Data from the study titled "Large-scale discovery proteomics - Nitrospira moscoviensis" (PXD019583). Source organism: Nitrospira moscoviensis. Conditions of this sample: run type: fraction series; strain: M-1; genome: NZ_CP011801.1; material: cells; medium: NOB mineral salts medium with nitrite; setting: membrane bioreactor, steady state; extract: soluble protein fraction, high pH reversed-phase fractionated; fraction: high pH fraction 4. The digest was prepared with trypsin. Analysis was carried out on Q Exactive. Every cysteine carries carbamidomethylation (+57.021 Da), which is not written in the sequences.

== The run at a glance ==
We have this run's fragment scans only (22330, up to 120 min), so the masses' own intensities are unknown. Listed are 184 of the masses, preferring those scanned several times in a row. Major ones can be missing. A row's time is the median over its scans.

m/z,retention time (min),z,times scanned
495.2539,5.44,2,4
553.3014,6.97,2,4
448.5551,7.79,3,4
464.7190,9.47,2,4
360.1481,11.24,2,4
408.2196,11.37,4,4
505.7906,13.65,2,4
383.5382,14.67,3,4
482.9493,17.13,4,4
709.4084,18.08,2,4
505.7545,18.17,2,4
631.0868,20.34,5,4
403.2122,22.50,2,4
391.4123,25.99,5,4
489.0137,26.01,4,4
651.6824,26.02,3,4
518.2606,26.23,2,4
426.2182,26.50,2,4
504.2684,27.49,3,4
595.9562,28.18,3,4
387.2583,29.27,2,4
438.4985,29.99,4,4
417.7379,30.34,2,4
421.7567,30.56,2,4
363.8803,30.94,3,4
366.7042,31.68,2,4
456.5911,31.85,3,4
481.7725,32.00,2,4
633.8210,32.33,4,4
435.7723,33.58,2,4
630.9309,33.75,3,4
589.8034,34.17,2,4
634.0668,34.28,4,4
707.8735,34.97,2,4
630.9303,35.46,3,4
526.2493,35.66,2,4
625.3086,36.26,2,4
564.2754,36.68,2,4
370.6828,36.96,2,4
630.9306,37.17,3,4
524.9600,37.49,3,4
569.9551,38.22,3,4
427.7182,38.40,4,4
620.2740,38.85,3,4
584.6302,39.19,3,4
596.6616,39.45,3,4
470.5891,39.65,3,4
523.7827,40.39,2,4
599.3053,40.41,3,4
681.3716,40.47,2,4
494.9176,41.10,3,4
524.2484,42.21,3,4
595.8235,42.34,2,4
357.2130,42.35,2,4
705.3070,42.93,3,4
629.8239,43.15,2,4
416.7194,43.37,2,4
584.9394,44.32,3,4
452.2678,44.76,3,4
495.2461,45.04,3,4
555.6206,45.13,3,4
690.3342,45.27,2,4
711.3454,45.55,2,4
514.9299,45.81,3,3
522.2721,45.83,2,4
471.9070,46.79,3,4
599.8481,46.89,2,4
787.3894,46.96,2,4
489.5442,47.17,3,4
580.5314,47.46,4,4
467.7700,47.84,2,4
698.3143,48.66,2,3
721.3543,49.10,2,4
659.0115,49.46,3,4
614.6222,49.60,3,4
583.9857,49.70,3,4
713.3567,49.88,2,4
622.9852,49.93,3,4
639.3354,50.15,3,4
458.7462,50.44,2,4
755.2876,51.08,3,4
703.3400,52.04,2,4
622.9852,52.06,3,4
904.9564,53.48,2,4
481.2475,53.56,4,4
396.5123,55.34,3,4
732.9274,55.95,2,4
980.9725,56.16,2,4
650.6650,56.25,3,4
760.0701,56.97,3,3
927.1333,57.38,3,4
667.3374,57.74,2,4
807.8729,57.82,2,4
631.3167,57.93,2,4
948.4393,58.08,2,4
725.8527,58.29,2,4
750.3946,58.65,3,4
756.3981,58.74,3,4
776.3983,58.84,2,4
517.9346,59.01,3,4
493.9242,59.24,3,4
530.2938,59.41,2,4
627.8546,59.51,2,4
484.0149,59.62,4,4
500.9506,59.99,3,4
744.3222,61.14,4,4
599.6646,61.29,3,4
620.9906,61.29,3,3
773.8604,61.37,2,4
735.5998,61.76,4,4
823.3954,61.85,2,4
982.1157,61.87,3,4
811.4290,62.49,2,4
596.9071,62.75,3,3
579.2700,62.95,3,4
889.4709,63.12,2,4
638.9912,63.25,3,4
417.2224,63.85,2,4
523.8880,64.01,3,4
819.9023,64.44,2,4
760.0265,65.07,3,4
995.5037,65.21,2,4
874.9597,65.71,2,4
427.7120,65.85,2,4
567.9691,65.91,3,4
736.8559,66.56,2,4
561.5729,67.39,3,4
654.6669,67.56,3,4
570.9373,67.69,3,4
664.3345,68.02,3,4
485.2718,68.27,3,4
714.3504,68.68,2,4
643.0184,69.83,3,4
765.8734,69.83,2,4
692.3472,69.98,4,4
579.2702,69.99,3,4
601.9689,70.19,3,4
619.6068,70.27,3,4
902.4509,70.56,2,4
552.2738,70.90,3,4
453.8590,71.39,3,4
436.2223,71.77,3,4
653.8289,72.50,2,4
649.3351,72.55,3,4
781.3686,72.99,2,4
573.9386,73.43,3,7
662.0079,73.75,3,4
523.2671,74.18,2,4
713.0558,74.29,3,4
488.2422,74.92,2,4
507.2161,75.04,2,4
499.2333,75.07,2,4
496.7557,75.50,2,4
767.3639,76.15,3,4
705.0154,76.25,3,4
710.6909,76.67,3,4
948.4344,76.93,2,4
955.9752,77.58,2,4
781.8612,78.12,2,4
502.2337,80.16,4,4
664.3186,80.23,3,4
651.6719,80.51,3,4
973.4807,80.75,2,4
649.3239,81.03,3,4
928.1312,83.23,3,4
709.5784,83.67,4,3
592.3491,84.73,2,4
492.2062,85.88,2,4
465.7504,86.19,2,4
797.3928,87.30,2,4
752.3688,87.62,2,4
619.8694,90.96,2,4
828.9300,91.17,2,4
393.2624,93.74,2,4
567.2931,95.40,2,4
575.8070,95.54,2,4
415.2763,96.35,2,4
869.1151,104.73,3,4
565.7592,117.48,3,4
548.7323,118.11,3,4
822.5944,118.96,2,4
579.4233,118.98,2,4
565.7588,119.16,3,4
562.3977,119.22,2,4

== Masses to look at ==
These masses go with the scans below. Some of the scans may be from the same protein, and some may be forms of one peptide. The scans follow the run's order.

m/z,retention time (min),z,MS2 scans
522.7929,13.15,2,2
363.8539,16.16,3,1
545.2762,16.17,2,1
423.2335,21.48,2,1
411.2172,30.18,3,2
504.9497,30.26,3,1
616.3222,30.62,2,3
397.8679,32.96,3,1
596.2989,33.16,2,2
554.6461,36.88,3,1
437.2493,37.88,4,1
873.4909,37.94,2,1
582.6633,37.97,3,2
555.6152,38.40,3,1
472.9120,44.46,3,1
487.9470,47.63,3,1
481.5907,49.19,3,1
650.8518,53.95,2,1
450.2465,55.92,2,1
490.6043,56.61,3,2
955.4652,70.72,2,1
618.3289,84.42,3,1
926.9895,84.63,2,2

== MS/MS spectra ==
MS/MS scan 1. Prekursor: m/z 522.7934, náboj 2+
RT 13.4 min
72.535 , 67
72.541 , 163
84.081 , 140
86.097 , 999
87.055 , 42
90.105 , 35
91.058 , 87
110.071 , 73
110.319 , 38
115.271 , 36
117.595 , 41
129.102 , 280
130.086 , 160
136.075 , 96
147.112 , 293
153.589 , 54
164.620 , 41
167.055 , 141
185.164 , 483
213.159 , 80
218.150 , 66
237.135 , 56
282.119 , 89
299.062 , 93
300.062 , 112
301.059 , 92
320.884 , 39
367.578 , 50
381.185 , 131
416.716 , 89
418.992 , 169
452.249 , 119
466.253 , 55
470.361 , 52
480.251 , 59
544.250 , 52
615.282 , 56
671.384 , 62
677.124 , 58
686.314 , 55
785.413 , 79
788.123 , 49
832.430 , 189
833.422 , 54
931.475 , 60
Assignments:
  147.112 y1
  218.150 y2
  452.249 y4
  832.430 y8
  416.716 y8 2+
  466.253 y9 2+
  213.159 b2
  129.102 y1-H2O
  130.086 y1-NH3
  185.164 a2
  237.135 HV internal
  282.119 GSH internal
  381.185 VGSH internal
  84.081 K-NH3 immonium
  86.097 L/I immonium
  110.071 H immonium
  136.075 Y immonium
Possible sequences:
  IVGSHVYAAK, confident, 99%
Protein: Putative Universal stress protein UspA (Modular protein) (NITMOv2_0498, A0A0K2G7V8)

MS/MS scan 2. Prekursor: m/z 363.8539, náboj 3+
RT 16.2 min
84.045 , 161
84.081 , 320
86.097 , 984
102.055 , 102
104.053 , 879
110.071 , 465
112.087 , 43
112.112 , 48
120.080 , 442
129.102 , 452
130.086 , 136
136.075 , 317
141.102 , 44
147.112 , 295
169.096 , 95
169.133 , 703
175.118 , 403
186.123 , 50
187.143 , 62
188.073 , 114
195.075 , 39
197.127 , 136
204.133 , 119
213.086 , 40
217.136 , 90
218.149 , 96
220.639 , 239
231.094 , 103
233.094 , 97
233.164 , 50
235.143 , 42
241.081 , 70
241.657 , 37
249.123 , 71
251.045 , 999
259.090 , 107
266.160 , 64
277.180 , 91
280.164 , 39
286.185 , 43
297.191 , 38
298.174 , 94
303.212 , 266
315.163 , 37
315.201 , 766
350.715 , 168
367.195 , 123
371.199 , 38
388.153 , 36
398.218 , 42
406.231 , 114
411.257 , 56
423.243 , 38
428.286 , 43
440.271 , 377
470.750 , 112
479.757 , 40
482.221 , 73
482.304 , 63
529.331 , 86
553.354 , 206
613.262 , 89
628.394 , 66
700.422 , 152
Assignments:
  175.118 y1
  303.212 y2
  440.271 y3
  220.639 y3 2+
  553.354 y4
  277.180 y4 2+
  700.422 y5
  350.715 y5 2+
  479.757 y7 2+
  286.185 y2-NH3
  423.243 y3-NH3
  406.231 y6-H2O 2+
  470.750 y7-H2O 2+
  233.094 a2
  231.094 EE-CO internal
  241.081 EE-H2O internal
  259.090 EE internal
  266.160 HK internal
  398.218 FLH internal
  84.045 E-H2O immonium
  84.081 K-NH3 immonium
  86.097 L/I immonium
  102.055 E immonium
  104.053 M immonium
  110.071 H immonium
  112.087 R-NH3 immonium
  120.080 F immonium
Possible sequences:
  MEEFLHKR, confident, 99%
Protein: Negative regulator of genetic competence ClpC/MecB (clpC, A0A0K2GD33)

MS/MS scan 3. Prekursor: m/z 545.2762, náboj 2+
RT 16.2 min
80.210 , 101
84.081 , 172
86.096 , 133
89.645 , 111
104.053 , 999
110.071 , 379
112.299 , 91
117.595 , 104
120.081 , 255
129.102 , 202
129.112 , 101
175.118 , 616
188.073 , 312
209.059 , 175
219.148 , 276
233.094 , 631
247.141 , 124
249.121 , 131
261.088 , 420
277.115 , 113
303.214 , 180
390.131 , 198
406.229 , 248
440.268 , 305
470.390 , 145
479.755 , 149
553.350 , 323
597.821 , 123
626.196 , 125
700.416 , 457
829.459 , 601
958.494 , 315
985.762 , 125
Same neutral mass as scan 2, in a different charge state and at about the same time. Shared peaks include that scan's y1, y2, y3, y4, y5 and y7 2+.
Assignments:
  175.118 y1
  303.214 y2
  440.268 y3
  553.350 y4
  700.416 y5
  829.459 y6
  958.494 y7
  479.755 y7 2+
  261.088 b2
  390.131 b3
  406.229 y6-H2O 2+
  233.094 a2
  249.121 EF-CO internal
  277.115 EF internal
  84.081 K-NH3 immonium
  86.096 L/I immonium
  104.053 M immonium
  110.071 H immonium
  120.081 F immonium
  129.112 R immonium
Possible sequences:
  MEEFLHKR, confident, 99%
Protein: Negative regulator of genetic competence ClpC/MecB (clpC, A0A0K2GD33)

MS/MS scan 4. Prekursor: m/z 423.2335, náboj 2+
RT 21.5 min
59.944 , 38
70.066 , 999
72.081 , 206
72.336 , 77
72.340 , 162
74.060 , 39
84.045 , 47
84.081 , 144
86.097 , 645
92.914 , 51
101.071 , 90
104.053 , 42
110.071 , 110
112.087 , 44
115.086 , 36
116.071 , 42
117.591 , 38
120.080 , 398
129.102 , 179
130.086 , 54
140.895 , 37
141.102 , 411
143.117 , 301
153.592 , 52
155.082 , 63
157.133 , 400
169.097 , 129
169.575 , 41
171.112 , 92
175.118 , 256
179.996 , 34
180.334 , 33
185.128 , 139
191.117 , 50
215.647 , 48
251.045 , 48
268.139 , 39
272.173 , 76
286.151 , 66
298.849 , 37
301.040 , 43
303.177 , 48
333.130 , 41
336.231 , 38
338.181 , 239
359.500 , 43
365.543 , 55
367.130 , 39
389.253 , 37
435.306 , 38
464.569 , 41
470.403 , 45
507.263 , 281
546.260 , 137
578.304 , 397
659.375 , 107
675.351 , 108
Assignments:
  175.118 y1
  303.177 y2
  507.263 y4
  578.304 y5
  675.351 y6
  338.181 y6 2+
  171.112 b2
  286.151 y2-NH3
  143.117 a2
  141.102 PA-CO internal
  169.097 PA internal
  70.066 P immonium
  72.081 V immonium
  84.045 Q-NH3 immonium
  101.071 Q immonium
  112.087 R-NH3 immonium
  120.080 F immonium
Possible sequences:
  AVPAGFQR, confident, 99%
Protein: Putative Universal stress protein UspA (Modular protein) (NITMOv2_0498, A0A0K2G7V8)

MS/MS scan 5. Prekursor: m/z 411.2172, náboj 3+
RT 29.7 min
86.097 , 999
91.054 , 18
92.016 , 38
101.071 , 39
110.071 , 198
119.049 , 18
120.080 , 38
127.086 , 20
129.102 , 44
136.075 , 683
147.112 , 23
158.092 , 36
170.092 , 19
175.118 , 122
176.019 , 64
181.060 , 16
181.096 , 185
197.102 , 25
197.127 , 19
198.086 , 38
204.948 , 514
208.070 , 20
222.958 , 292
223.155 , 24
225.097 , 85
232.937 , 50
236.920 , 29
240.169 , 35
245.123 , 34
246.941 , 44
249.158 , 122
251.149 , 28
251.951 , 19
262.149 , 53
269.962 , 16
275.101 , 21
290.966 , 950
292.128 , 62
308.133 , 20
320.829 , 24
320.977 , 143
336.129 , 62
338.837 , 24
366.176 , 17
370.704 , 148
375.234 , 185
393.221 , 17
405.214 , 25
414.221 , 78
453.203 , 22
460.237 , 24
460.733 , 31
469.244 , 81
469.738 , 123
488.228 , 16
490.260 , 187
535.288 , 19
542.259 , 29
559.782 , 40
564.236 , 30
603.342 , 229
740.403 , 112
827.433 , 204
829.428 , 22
Assignments:
  175.118 y1
  262.149 y2
  375.234 y3
  490.260 y4
  603.342 y5
  740.403 y6
  370.704 y6 2+
  827.433 y7
  414.221 y7 2+
  559.782 y9 2+
  405.214 b3
  158.092 y1-NH3
  245.123 y2-NH3
  469.244 y8-H2O 2+
  469.738 y8-NH3 2+
  249.158 a2
  197.102 SH-CO internal
  223.155 HL-CO internal
  225.097 SH internal
  251.149 HL internal
  292.128 YQ internal
  366.176 HLD internal
  86.097 L/I immonium
  101.071 Q immonium
  110.071 H immonium
  136.075 Y immonium
Possible sequences:
  IYQSHLDISR, confident, 99%
Protein: Putative Universal stress protein UspA (Modular protein) (NITMOv2_0498, A0A0K2G7V8)

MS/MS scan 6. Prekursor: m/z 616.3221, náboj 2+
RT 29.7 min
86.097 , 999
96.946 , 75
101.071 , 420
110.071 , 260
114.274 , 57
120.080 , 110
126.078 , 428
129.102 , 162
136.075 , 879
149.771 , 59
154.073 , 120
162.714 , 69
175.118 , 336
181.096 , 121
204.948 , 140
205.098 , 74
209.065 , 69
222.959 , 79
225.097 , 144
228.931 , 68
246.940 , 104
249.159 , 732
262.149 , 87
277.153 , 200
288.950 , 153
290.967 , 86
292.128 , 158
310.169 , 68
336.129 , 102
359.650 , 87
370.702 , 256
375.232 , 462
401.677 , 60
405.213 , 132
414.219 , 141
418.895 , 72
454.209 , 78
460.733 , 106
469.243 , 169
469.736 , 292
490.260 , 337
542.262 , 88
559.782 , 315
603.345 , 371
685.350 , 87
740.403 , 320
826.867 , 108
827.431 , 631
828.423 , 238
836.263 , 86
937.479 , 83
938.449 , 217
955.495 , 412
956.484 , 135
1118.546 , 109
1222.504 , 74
The same neutral mass as scan 5, at another charge and at about the same time. Shared peaks include scan 5's y3, y4, y5, y6, y6 2+, y7, y7 2+ and y9 2+.
Assignments:
  175.118 y1
  262.149 y2
  375.232 y3
  490.260 y4
  603.345 y5
  740.403 y6
  370.702 y6 2+
  827.431 y7
  414.219 y7 2+
  955.495 y8
  1118.546 y9
  559.782 y9 2+
  277.153 b2
  405.213 b3
  937.479 y8-H2O
  938.449 y8-NH3
  469.243 y8-H2O 2+
  469.736 y8-NH3 2+
  249.159 a2
  225.097 SH internal
  292.128 YQ internal
  86.097 L/I immonium
  101.071 Q immonium
  110.071 H immonium
  136.075 Y immonium
Possible sequences:
  IYQSHLDISR, confident, 99%
Protein: Putative Universal stress protein UspA (Modular protein) (NITMOv2_0498, A0A0K2G7V8)

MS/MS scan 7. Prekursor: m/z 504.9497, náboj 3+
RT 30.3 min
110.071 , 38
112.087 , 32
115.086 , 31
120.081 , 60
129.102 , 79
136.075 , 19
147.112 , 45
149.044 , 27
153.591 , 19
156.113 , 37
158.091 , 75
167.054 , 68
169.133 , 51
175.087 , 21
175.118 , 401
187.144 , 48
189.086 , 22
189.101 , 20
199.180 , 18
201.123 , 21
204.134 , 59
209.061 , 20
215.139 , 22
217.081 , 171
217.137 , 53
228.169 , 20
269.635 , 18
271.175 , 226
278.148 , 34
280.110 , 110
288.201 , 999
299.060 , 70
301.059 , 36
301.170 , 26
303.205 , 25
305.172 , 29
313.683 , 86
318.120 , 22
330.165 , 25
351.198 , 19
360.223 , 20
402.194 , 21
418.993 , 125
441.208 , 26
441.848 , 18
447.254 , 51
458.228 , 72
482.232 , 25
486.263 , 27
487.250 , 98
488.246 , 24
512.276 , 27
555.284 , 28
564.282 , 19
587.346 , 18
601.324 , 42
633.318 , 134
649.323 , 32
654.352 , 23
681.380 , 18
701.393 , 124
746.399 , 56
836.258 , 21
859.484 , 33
Assignments:
  147.112 y1
  204.134 y2
  303.205 y3
  360.223 y4
  447.254 y5
  633.318 y7
  746.399 y8
  859.484 y9
  458.228 b4
  555.284 b5
  278.148 b5 2+
  654.352 b6
  129.102 y1-H2O
  441.208 b4-NH3
  269.635 b5-NH3 2+
Possible sequences:
  TKNNPVLIGESGVGK, probable, 90%
Protein: Negative regulator of genetic competence ClpC/MecB (clpC, A0A0K2GD33)

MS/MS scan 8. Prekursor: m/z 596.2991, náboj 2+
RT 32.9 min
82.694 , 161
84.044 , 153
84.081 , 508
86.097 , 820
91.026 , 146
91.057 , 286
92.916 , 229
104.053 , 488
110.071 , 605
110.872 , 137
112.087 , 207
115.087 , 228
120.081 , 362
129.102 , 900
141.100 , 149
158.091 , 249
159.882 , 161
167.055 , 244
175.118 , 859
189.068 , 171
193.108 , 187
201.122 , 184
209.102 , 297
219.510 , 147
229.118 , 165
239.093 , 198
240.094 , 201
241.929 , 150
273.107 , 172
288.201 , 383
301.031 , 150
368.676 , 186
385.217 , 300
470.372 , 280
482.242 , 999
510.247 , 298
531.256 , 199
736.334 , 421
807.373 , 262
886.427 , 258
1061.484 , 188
Assignments:
  175.118 y1
  510.247 y4
  736.334 y6
  368.676 y6 2+
  807.373 y7
  482.242 y8 2+
  229.118 b2
  385.217 b3
  886.427 b8
  158.091 y1-NH3
  1061.484 y9-NH3
  201.122 a2
  84.044 E-H2O immonium
  86.097 L/I immonium
  104.053 M immonium
  112.087 R-NH3 immonium
  120.081 F immonium
Possible sequences:
  LDRAPEGFMR, confident, 99%
Protein: Putative Universal stress protein UspA (Modular protein) (NITMOv2_0498, A0A0K2G7V8)

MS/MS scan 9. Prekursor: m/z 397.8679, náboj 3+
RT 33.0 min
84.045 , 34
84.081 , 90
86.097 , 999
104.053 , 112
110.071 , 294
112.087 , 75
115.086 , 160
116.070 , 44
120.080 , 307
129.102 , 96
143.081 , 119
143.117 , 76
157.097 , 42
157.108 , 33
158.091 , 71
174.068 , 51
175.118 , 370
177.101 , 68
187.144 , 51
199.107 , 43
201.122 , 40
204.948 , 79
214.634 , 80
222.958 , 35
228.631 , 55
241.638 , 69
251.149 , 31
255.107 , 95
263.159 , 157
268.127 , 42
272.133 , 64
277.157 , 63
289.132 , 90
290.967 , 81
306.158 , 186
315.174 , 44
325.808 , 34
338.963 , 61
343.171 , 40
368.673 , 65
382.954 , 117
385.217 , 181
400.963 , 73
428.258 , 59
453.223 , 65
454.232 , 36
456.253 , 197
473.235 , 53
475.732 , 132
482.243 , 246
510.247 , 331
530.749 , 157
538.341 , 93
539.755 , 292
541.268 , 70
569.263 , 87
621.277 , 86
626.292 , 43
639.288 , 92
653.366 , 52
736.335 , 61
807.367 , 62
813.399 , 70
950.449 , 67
The same neutral mass as scan 8, in a different charge state and at about the same time. The peaks in common include that scan's b3, y1, y4, y6, y6 2+ and y8 2+.
Assignments:
  175.118 y1
  306.158 y2
  453.223 y3
  510.247 y4
  639.288 y5
  736.335 y6
  368.673 y6 2+
  482.243 y8 2+
  539.755 y9 2+
  385.217 b3
  456.253 b4
  228.631 b4 2+
  277.157 b5 2+
  157.108 y1-H2O
  158.091 y1-NH3
  289.132 y2-NH3
  621.277 y5-H2O
  473.235 y8-H2O 2+
  530.749 y9-H2O 2+
  201.122 a2
  428.258 a4
  272.133 DR internal
  343.171 DRA internal
  84.045 E-H2O immonium
  86.097 L/I immonium
  104.053 M immonium
  112.087 R-NH3 immonium
  120.080 F immonium
Possible sequences:
  LDRAPEGFMR, confident, 99%
Protein: Putative Universal stress protein UspA (Modular protein) (NITMOv2_0498, A0A0K2G7V8)

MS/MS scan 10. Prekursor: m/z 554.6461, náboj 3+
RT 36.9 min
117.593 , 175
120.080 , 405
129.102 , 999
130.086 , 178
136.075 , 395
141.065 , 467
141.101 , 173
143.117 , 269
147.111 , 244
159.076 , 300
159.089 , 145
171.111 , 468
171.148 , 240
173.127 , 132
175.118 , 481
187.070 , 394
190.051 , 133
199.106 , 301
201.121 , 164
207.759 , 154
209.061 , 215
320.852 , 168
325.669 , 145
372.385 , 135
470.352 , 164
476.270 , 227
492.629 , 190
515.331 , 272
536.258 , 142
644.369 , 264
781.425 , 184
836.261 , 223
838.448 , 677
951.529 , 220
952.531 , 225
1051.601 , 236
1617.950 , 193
Assignments:
  175.118 y1
  515.331 y4
  644.369 y5
  781.425 y6
  838.448 y7
  951.529 y8
  476.270 y8 2+
  187.070 b2
  159.076 a2
  952.531 y8 13C
Possible sequences:
  GEPTKVVIGHENILR, confident, 99%
Protein: Acyl-[acyl-carrier-protein]--UDP-N-acetylglucosamine O-acyltransferase (lpxA, A0A0K2GG54)

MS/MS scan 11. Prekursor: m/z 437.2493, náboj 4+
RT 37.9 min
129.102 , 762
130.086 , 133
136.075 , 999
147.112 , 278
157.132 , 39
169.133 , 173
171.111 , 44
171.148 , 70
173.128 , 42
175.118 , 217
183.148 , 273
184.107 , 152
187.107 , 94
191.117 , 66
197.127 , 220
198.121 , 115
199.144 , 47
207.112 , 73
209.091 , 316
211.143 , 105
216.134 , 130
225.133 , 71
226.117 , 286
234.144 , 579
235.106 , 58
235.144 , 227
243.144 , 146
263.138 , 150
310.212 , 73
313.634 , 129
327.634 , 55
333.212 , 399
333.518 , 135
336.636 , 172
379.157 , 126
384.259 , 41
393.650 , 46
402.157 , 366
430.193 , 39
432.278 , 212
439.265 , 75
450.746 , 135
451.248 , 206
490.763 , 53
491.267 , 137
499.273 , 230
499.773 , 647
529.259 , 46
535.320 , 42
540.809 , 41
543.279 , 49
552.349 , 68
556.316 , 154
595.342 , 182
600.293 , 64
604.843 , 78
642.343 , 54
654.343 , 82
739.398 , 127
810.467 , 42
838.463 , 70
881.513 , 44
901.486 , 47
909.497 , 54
Assignments:
  147.112 y1
  234.144 y2
  333.212 y3
  432.278 y4
  595.342 y5
  243.144 b2
  439.265 b4
  552.349 b5
  491.267 b9 2+
  540.809 b10 2+
  129.102 y1-H2O
  130.086 y1-NH3
  216.134 y2-H2O
  225.133 b2-H2O
  226.117 b2-NH3
  535.320 b5-NH3
  310.212 PVI internal
  430.193 GKED internal
  136.075 Y immonium
Possible sequences:
  NKPVIGKEDVAYVVSK, confident, 99%
Protein: Negative regulator of genetic competence ClpC/MecB (clpC, A0A0K2GD33)

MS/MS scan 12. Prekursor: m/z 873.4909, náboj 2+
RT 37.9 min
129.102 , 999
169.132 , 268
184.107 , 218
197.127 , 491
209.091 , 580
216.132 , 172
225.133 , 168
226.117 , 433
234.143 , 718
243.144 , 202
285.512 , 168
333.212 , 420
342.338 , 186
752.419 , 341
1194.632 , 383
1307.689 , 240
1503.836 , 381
Same neutral mass as scan 11, in a different charge state and at about the same time. The peaks in common include scan 11's b2, y2 and y3.
Assignments:
  234.143 y2
  333.212 y3
  1194.632 y11
  1503.836 y14
  752.419 y14 2+
  243.144 b2
  129.102 y1-H2O
  216.132 y2-H2O
  225.133 b2-H2O
  226.117 b2-NH3
  169.132 PV-CO internal
  197.127 PV internal
Possible sequences:
  NKPVIGKEDVAYVVSK, probable, 90%
Protein: Negative regulator of genetic competence ClpC/MecB (clpC, A0A0K2GD33)

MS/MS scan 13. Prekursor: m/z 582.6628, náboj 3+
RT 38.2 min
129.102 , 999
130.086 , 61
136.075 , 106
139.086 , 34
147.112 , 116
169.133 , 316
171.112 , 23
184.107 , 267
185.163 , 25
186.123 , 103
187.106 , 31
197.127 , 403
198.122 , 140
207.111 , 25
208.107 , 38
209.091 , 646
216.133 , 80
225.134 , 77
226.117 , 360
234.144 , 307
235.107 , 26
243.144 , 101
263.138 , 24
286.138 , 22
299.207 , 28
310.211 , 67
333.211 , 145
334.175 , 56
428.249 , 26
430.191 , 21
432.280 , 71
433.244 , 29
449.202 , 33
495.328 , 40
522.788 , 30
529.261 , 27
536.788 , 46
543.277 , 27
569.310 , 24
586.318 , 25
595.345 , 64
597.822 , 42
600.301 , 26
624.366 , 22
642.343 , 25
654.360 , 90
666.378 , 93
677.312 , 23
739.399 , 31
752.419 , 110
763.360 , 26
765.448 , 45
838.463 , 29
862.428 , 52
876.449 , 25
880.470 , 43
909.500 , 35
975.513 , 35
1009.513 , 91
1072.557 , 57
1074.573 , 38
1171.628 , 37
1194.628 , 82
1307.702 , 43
The same neutral mass as scan 12, in a different charge state and at about the same time. Recurring here: scan 12's b2, y2, y3, y11 and y14 2+.
Assignments:
  147.112 y1
  234.144 y2
  333.211 y3
  432.280 y4
  595.345 y5
  666.378 y6
  765.448 y7
  880.470 y8
  1009.513 y9
  569.310 y10 2+
  1194.628 y11
  597.822 y11 2+
  1307.702 y12
  654.360 y12 2+
  752.419 y14 2+
  243.144 b2
  129.102 y1-H2O
  130.086 y1-NH3
  216.133 y2-H2O
  225.134 b2-H2O
  226.117 b2-NH3
  286.138 DVA internal
  299.207 IGK internal
  310.211 PVI internal
  334.175 VAY internal
  428.249 IGKE internal
  430.191 GKED internal
  433.244 VAYV internal
  449.202 DVAY internal
  495.328 PVIGK internal
  624.366 PVIGKE internal
  136.075 Y immonium
Possible sequences:
  NKPVIGKEDVAYVVSK, confident, 99%
Protein: Negative regulator of genetic competence ClpC/MecB (clpC, A0A0K2GD33)

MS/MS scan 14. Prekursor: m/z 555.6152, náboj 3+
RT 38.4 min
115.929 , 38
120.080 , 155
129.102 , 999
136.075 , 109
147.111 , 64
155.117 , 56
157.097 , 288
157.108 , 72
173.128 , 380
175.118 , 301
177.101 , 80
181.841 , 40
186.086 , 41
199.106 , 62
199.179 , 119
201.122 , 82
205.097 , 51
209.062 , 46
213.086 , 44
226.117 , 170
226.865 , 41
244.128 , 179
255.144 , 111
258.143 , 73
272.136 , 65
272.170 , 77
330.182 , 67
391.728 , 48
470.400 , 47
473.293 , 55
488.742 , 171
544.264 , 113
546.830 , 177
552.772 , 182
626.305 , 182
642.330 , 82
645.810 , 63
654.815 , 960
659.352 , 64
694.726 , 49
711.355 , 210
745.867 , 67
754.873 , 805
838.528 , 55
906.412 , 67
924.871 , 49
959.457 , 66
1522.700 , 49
Assignments:
  175.118 y1
  473.293 y4
  659.352 y6
  330.182 y6 2+
  488.742 y9 2+
  552.772 y10 2+
  626.305 y11 2+
  654.815 y12 2+
  711.355 y13 2+
  754.873 y14 2+
  157.097 b2
  244.128 b3
  745.867 b15 2+
  157.108 y1-H2O
  642.330 y6-NH3
  959.457 y9-NH3
  645.810 y12-H2O 2+
  226.117 b3-H2O
  129.102 a2
  173.128 SL-CO internal
  177.101 GF-CO internal
  201.122 SL internal
  205.097 GF internal
  258.143 SLG internal
  120.080 F immonium
Possible sequences:
  GVSLGFQSTEGEAARR, confident, 99%
Protein: Negative regulator of genetic competence ClpC/MecB (clpC, A0A0K2GD33)

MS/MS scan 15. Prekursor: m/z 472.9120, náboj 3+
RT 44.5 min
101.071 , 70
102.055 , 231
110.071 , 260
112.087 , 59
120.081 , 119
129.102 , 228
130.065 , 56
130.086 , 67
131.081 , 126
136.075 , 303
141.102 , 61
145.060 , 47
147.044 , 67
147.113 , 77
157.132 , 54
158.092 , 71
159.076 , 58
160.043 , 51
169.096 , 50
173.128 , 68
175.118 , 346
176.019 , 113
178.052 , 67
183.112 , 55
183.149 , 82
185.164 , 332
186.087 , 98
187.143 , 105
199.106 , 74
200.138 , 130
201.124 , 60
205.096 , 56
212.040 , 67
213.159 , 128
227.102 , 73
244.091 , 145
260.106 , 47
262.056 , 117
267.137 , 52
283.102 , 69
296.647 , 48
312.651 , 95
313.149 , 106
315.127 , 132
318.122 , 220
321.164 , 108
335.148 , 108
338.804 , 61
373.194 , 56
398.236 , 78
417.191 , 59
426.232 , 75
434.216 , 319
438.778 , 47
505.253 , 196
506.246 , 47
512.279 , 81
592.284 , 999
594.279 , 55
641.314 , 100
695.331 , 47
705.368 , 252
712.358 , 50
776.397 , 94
Assignments:
  175.118 y1
  335.148 y2
  434.216 y3
  505.253 y4
  592.284 y5
  296.647 y5 2+
  705.368 y6
  776.397 y7
  213.159 b2
  398.236 b4
  512.279 b5
  712.358 b7
  158.092 y1-NH3
  318.122 y2-NH3
  417.191 y3-NH3
  594.279 y11-NH3 2+
  695.331 b7-NH3
  185.164 a2
  131.081 SA-CO internal
  159.076 SA internal
  173.128 IS-CO internal
  183.112 IS-H2O internal
  186.087 GQ internal
  201.124 IS internal
  244.091 NE internal
  260.106 VC internal
  315.127 NEA internal
  101.071 Q immonium
  102.055 E immonium
  112.087 R-NH3 immonium
Possible sequences:
  VIGQNEAISAVCR, confident, 99%
Protein: Negative regulator of genetic competence ClpC/MecB (clpC, A0A0K2GD33)

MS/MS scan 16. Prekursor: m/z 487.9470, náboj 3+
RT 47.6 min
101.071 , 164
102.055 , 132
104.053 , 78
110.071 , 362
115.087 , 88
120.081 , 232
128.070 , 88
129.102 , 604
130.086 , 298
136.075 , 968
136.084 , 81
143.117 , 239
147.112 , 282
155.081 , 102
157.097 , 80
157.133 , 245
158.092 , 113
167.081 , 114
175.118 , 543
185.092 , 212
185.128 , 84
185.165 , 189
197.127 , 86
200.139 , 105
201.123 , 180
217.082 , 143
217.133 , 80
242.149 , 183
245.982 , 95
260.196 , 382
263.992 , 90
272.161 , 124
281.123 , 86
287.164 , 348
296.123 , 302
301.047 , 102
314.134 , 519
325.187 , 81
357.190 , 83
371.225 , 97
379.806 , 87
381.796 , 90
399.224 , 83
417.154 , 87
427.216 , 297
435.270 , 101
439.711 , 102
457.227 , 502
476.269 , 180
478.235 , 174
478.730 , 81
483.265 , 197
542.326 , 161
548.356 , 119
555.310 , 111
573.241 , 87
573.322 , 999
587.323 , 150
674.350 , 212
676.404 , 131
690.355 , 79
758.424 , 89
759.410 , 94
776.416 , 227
Assignments:
  147.112 y1
  260.196 y2
  476.269 y4
  573.322 y5
  287.164 y5 2+
  200.139 b2
  542.326 b5
  129.102 y1-H2O
  130.086 y1-NH3
  371.225 y3-H2O
  555.310 y5-H2O
  758.424 b7-H2O
  759.410 b7-NH3
  296.123 PSE-H2O internal
  314.134 PSE internal
  427.216 LPSE internal
  101.071 Q immonium
  102.055 E immonium
  136.075 Y immonium
Possible sequences:
  AKLQTYALPSELK, confident, 99%
Protein: Negative regulator of genetic competence ClpC/MecB (clpC, A0A0K2GD33)

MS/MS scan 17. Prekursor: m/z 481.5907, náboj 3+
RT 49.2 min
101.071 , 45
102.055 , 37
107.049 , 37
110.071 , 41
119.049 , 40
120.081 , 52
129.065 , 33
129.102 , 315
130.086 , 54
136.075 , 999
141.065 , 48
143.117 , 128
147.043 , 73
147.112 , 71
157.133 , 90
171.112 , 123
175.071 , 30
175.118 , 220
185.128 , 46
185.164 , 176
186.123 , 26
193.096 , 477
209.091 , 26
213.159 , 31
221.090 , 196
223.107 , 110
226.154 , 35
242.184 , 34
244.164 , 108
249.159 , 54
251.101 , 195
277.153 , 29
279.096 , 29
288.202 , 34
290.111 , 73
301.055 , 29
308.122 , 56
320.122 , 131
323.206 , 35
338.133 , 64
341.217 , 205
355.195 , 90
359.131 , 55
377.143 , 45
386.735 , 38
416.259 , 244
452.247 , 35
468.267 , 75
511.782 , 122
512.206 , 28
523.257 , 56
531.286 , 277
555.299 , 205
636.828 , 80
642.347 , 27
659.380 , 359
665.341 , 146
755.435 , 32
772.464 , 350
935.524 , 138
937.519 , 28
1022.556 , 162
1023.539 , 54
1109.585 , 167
Assignments:
  175.118 y1
  288.202 y2
  416.259 y3
  531.286 y4
  659.380 y5
  772.464 y6
  386.735 y6 2+
  935.524 y7
  468.267 y7 2+
  1022.556 y8
  511.782 y8 2+
  1109.585 y9
  555.299 y9 2+
  636.828 y10 2+
  665.341 y11 2+
  171.112 b2
  642.347 y5-NH3
  755.435 y6-NH3
  143.117 a2
  175.071 SS internal
  193.096 GY-CO internal
  221.090 GY internal
  223.107 YS-CO internal
  242.184 LK internal
  249.159 YL-CO internal
  251.101 YS internal
  277.153 YL internal
  290.111 GYS-H2O internal
  308.122 GYS internal
  320.122 YSS-H2O internal
  338.133 YSS internal
  101.071 Q immonium
  136.075 Y immonium
Possible sequences:
  IGYSSYLKDQIR, confident, 99%
Protein: Uncharacterized protein (NITMOv2_4858, A0A0K2GJV9)

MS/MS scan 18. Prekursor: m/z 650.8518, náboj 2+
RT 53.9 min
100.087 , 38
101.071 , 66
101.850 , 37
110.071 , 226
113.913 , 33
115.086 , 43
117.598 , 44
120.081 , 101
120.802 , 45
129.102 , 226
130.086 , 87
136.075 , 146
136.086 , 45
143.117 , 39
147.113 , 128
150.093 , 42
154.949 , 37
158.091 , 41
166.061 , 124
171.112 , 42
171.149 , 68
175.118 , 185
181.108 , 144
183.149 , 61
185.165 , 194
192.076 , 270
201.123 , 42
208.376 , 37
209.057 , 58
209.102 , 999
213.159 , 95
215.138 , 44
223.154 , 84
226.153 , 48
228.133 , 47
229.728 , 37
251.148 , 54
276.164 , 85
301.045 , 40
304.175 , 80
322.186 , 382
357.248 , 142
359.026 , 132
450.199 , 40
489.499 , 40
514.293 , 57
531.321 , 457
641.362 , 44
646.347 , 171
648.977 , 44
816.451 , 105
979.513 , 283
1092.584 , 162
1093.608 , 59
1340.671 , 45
Assignments:
  175.118 y1
  531.321 y5
  646.347 y6
  816.451 y8
  979.513 y9
  209.102 b2
  322.186 b3
  158.091 y1-NH3
  514.293 y5-NH3
  304.175 b3-H2O
  181.108 a2
  143.117 GL-CO internal
  171.112 GL internal
  223.154 HL-CO internal
  251.148 HL internal
  110.071 H immonium
  136.075 Y immonium
Possible sequences:
  AHLYGLN[+0.9840]SVGLR, confident, 99%
Protein: Acyl-[acyl-carrier-protein]--UDP-N-acetylglucosamine O-acyltransferase (lpxA, A0A0K2GG54)

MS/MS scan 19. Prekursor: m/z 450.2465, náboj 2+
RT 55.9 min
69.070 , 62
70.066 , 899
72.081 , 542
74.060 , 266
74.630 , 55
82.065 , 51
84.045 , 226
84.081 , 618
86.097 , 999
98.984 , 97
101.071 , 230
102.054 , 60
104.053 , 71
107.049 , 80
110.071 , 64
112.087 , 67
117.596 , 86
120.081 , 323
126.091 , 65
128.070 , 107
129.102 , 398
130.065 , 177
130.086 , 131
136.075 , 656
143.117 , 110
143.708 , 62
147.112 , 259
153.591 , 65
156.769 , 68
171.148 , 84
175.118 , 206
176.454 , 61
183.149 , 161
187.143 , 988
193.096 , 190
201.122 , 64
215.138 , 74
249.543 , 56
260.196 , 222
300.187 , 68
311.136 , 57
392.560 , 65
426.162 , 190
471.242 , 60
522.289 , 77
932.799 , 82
Assignments:
  147.112 y1
  260.196 y2
  522.289 y4
  215.138 b2
  129.102 y1-H2O
  130.086 y1-NH3
  74.060 a1
  187.143 a2
  426.162 YFD internal
  84.081 K-NH3 immonium
  86.097 L/I immonium
  120.081 F immonium
  136.075 Y immonium
Possible sequences:
  TLYFDLK, likely, 70%
Protein: Peptidyl-prolyl cis-trans isomerase (NITMOv2_1710, A0A0K2GB06), if the peptide is right

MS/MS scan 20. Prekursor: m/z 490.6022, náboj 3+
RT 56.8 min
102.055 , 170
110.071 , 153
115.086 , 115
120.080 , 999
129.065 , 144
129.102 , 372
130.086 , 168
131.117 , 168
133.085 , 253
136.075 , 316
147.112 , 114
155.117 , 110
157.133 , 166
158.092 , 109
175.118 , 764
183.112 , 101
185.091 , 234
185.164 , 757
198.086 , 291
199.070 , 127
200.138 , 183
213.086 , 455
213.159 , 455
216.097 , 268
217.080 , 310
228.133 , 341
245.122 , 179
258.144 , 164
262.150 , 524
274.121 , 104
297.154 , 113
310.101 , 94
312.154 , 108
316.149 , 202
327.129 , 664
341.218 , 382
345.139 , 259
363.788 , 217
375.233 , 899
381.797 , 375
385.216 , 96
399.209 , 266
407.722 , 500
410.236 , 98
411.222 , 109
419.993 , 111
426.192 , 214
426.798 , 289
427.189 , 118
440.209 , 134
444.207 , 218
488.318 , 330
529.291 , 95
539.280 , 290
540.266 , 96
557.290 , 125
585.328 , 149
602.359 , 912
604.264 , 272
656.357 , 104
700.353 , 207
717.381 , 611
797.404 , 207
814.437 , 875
Assignments:
  175.118 y1
  262.150 y2
  375.233 y3
  488.318 y4
  602.359 y5
  717.381 y6
  814.437 y7
  407.722 y7 2+
  213.159 b2
  341.218 b3
  557.290 b5
  656.357 b6
  158.092 y1-NH3
  245.122 y2-NH3
  585.328 y5-NH3
  700.353 y6-NH3
  797.404 y7-NH3
  399.209 y7-NH3 2+
  410.236 b4-H2O
  411.222 b4-NH3
  539.280 b5-H2O
  540.266 b5-NH3
  185.164 a2
  185.091 PD-CO internal
  198.086 QS-H2O internal
  199.070 SE-H2O internal
  200.138 VQ-CO internal
  213.086 PD internal
  216.097 QS internal
  217.080 SE internal
  228.133 VQ internal
  312.154 VPD internal
  316.149 SEV internal
  327.129 PDN internal
  345.139 QSE internal
  440.209 PDNL internal
  444.207 VQSE internal
  102.055 E immonium
Possible sequences:
  IVQSEVPDNLLSR, confident, 99%
Protein: Negative regulator of genetic competence ClpC/MecB (clpC, A0A0K2GD33)

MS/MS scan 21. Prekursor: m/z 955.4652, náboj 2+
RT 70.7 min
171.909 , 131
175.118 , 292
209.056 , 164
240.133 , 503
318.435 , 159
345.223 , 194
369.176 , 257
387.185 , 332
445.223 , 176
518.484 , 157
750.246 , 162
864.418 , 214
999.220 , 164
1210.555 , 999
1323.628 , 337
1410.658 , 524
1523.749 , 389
Assignments:
  175.118 y1
  345.223 y3
  864.418 y7
  1210.555 y10
  1323.628 y11
  1410.658 y12
  1523.749 y13
  387.185 b3
  240.133 b2-H2O
  369.176 b3-H2O
Possible sequences:
  EKELSISMQNFEEAVR, probable, 90%
Protein: Negative regulator of genetic competence ClpC/MecB (clpC, A0A0K2GD33)

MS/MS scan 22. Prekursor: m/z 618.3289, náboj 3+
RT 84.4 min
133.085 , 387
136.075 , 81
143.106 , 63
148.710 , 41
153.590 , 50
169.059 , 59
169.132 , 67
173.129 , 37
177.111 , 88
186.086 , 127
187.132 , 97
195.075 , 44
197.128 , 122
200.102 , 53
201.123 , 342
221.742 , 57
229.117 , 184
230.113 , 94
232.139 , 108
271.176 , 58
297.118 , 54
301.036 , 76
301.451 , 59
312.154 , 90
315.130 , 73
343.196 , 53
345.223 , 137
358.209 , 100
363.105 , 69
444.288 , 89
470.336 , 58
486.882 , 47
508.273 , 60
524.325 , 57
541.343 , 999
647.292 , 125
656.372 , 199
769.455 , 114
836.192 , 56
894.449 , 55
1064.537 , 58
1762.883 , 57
Assignments:
  232.139 y2
  345.223 y3
  444.288 y4
  541.343 y5
  271.176 y5 2+
  656.372 y6
  769.455 y7
  229.117 b2
  312.154 b3-H2O
  201.123 a2
  169.132 PV-CO internal
  186.086 GQ internal
  197.128 PV internal
  200.102 AQ internal
  230.113 TQ internal
  297.118 QEG-H2O internal
  315.130 QEG internal
  343.196 LTQ internal
Possible sequences:
  DLTQLAQEGQLDPVIGR, probable, 90%
Protein: Negative regulator of genetic competence ClpC/MecB (clpC, A0A0K2GD33)

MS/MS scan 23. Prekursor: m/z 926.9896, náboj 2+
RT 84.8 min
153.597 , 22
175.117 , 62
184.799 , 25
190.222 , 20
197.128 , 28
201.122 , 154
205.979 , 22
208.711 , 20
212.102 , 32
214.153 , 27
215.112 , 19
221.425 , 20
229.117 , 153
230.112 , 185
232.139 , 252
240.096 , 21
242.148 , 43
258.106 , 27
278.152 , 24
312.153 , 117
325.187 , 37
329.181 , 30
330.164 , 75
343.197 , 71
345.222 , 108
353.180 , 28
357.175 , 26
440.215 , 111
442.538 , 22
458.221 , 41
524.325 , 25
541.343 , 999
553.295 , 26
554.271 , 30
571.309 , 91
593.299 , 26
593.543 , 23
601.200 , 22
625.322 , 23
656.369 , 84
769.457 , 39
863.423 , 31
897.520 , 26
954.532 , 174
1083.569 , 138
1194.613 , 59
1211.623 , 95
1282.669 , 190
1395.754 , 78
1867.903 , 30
Same neutral mass as scan 22, in a different charge state and at about the same time. The peaks in common include scan 22's b2, y2, y3, y5, y6 and y7.
Assignments:
  175.117 y1
  232.139 y2
  345.222 y3
  541.343 y5
  656.369 y6
  769.457 y7
  897.520 y8
  954.532 y9
  1083.569 y10
  1211.623 y11
  1282.669 y12
  1395.754 y13
  229.117 b2
  330.164 b3
  458.221 b4
  571.309 b5
  215.112 y2-NH3
  1194.613 y11-NH3
  312.153 b3-H2O
  440.215 b4-H2O
  553.295 b5-H2O
  554.271 b5-NH3
  625.322 b6-NH3
  201.122 a2
  197.128 PV internal
  212.102 TQ-H2O internal
  214.153 QL-CO internal
  230.112 TQ internal
  240.096 QE-H2O internal
  242.148 QL internal
  258.106 QE internal
  325.187 LTQ-H2O internal
  343.197 LTQ internal
  357.175 QLD internal
Possible sequences:
  DLTQLAQEGQLDPVIGR, confident, 99%
Protein: Negative regulator of genetic competence ClpC/MecB (clpC, A0A0K2GD33)

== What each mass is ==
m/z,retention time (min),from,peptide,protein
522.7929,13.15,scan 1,IVGSHVYAAK,Putative Universal stress protein UspA (Modular protein) (A0A0K2G7V8)
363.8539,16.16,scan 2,MEEFLHKR,clpC
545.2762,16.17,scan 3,MEEFLHKR,clpC
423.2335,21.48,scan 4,AVPAGFQR,Putative Universal stress protein UspA (Modular protein) (A0A0K2G7V8)
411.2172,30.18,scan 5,IYQSHLDISR,Putative Universal stress protein UspA (Modular protein) (A0A0K2G7V8)
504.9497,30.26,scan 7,TKNNPVLIGESGVGK,clpC
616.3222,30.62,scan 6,IYQSHLDISR,Putative Universal stress protein UspA (Modular protein) (A0A0K2G7V8)
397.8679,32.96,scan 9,LDRAPEGFMR,Putative Universal stress protein UspA (Modular protein) (A0A0K2G7V8)
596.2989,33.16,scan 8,LDRAPEGFMR,Putative Universal stress protein UspA (Modular protein) (A0A0K2G7V8)
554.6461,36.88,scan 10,GEPTKVVIGHENILR,lpxA
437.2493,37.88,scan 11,NKPVIGKEDVAYVVSK,clpC
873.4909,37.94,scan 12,NKPVIGKEDVAYVVSK,clpC
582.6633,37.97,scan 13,NKPVIGKEDVAYVVSK,clpC
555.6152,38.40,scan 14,GVSLGFQSTEGEAARR,clpC
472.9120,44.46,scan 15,VIGQNEAISAVCR,clpC
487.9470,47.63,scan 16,AKLQTYALPSELK,clpC
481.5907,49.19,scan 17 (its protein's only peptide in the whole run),IGYSSYLKDQIR,Uncharacterized protein (A0A0K2GJV9) (rests on one peptide)
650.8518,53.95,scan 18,AHLYGLN[+0.9840]SVGLR,lpxA
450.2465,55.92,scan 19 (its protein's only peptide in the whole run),TLYFDLK (uncertain),"Peptidyl-prolyl cis-trans isomerase (A0A0K2GB06), if the peptide is right (rests on one peptide)"
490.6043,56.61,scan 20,IVQSEVPDNLLSR,clpC
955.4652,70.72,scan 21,EKELSISMQNFEEAVR,clpC
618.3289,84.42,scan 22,DLTQLAQEGQLDPVIGR,clpC
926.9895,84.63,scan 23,DLTQLAQEGQLDPVIGR,clpC

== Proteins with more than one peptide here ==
- Scans 1, 4, 5, 6, 8 and 9: 4 peptides of Putative Universal stress protein UspA (Modular protein) (NITMOv2_0498, A0A0K2G7V8). These scans cover residues 33-42, 250-259, 531-538 and 634-643 of its 701 residues.
- Scans 2, 3, 7, 11, 12, 13, 14, 15, 16, 20, 21, 22 and 23: 9 peptides of Negative regulator of genetic competence ClpC/MecB (clpC, A0A0K2GD33). These scans cover residues 166-182, 197-211, 222-234, 399-411, 423-438, 464-479, 499-519 and 665-680 of its 808 residues.
- Scans 10 and 18: 2 peptides of Acyl-[acyl-carrier-protein]--UDP-N-acetylglucosamine O-acyltransferase (lpxA, A0A0K2GG54). These scans cover residues 74-88 and 188-199 of its 270 residues.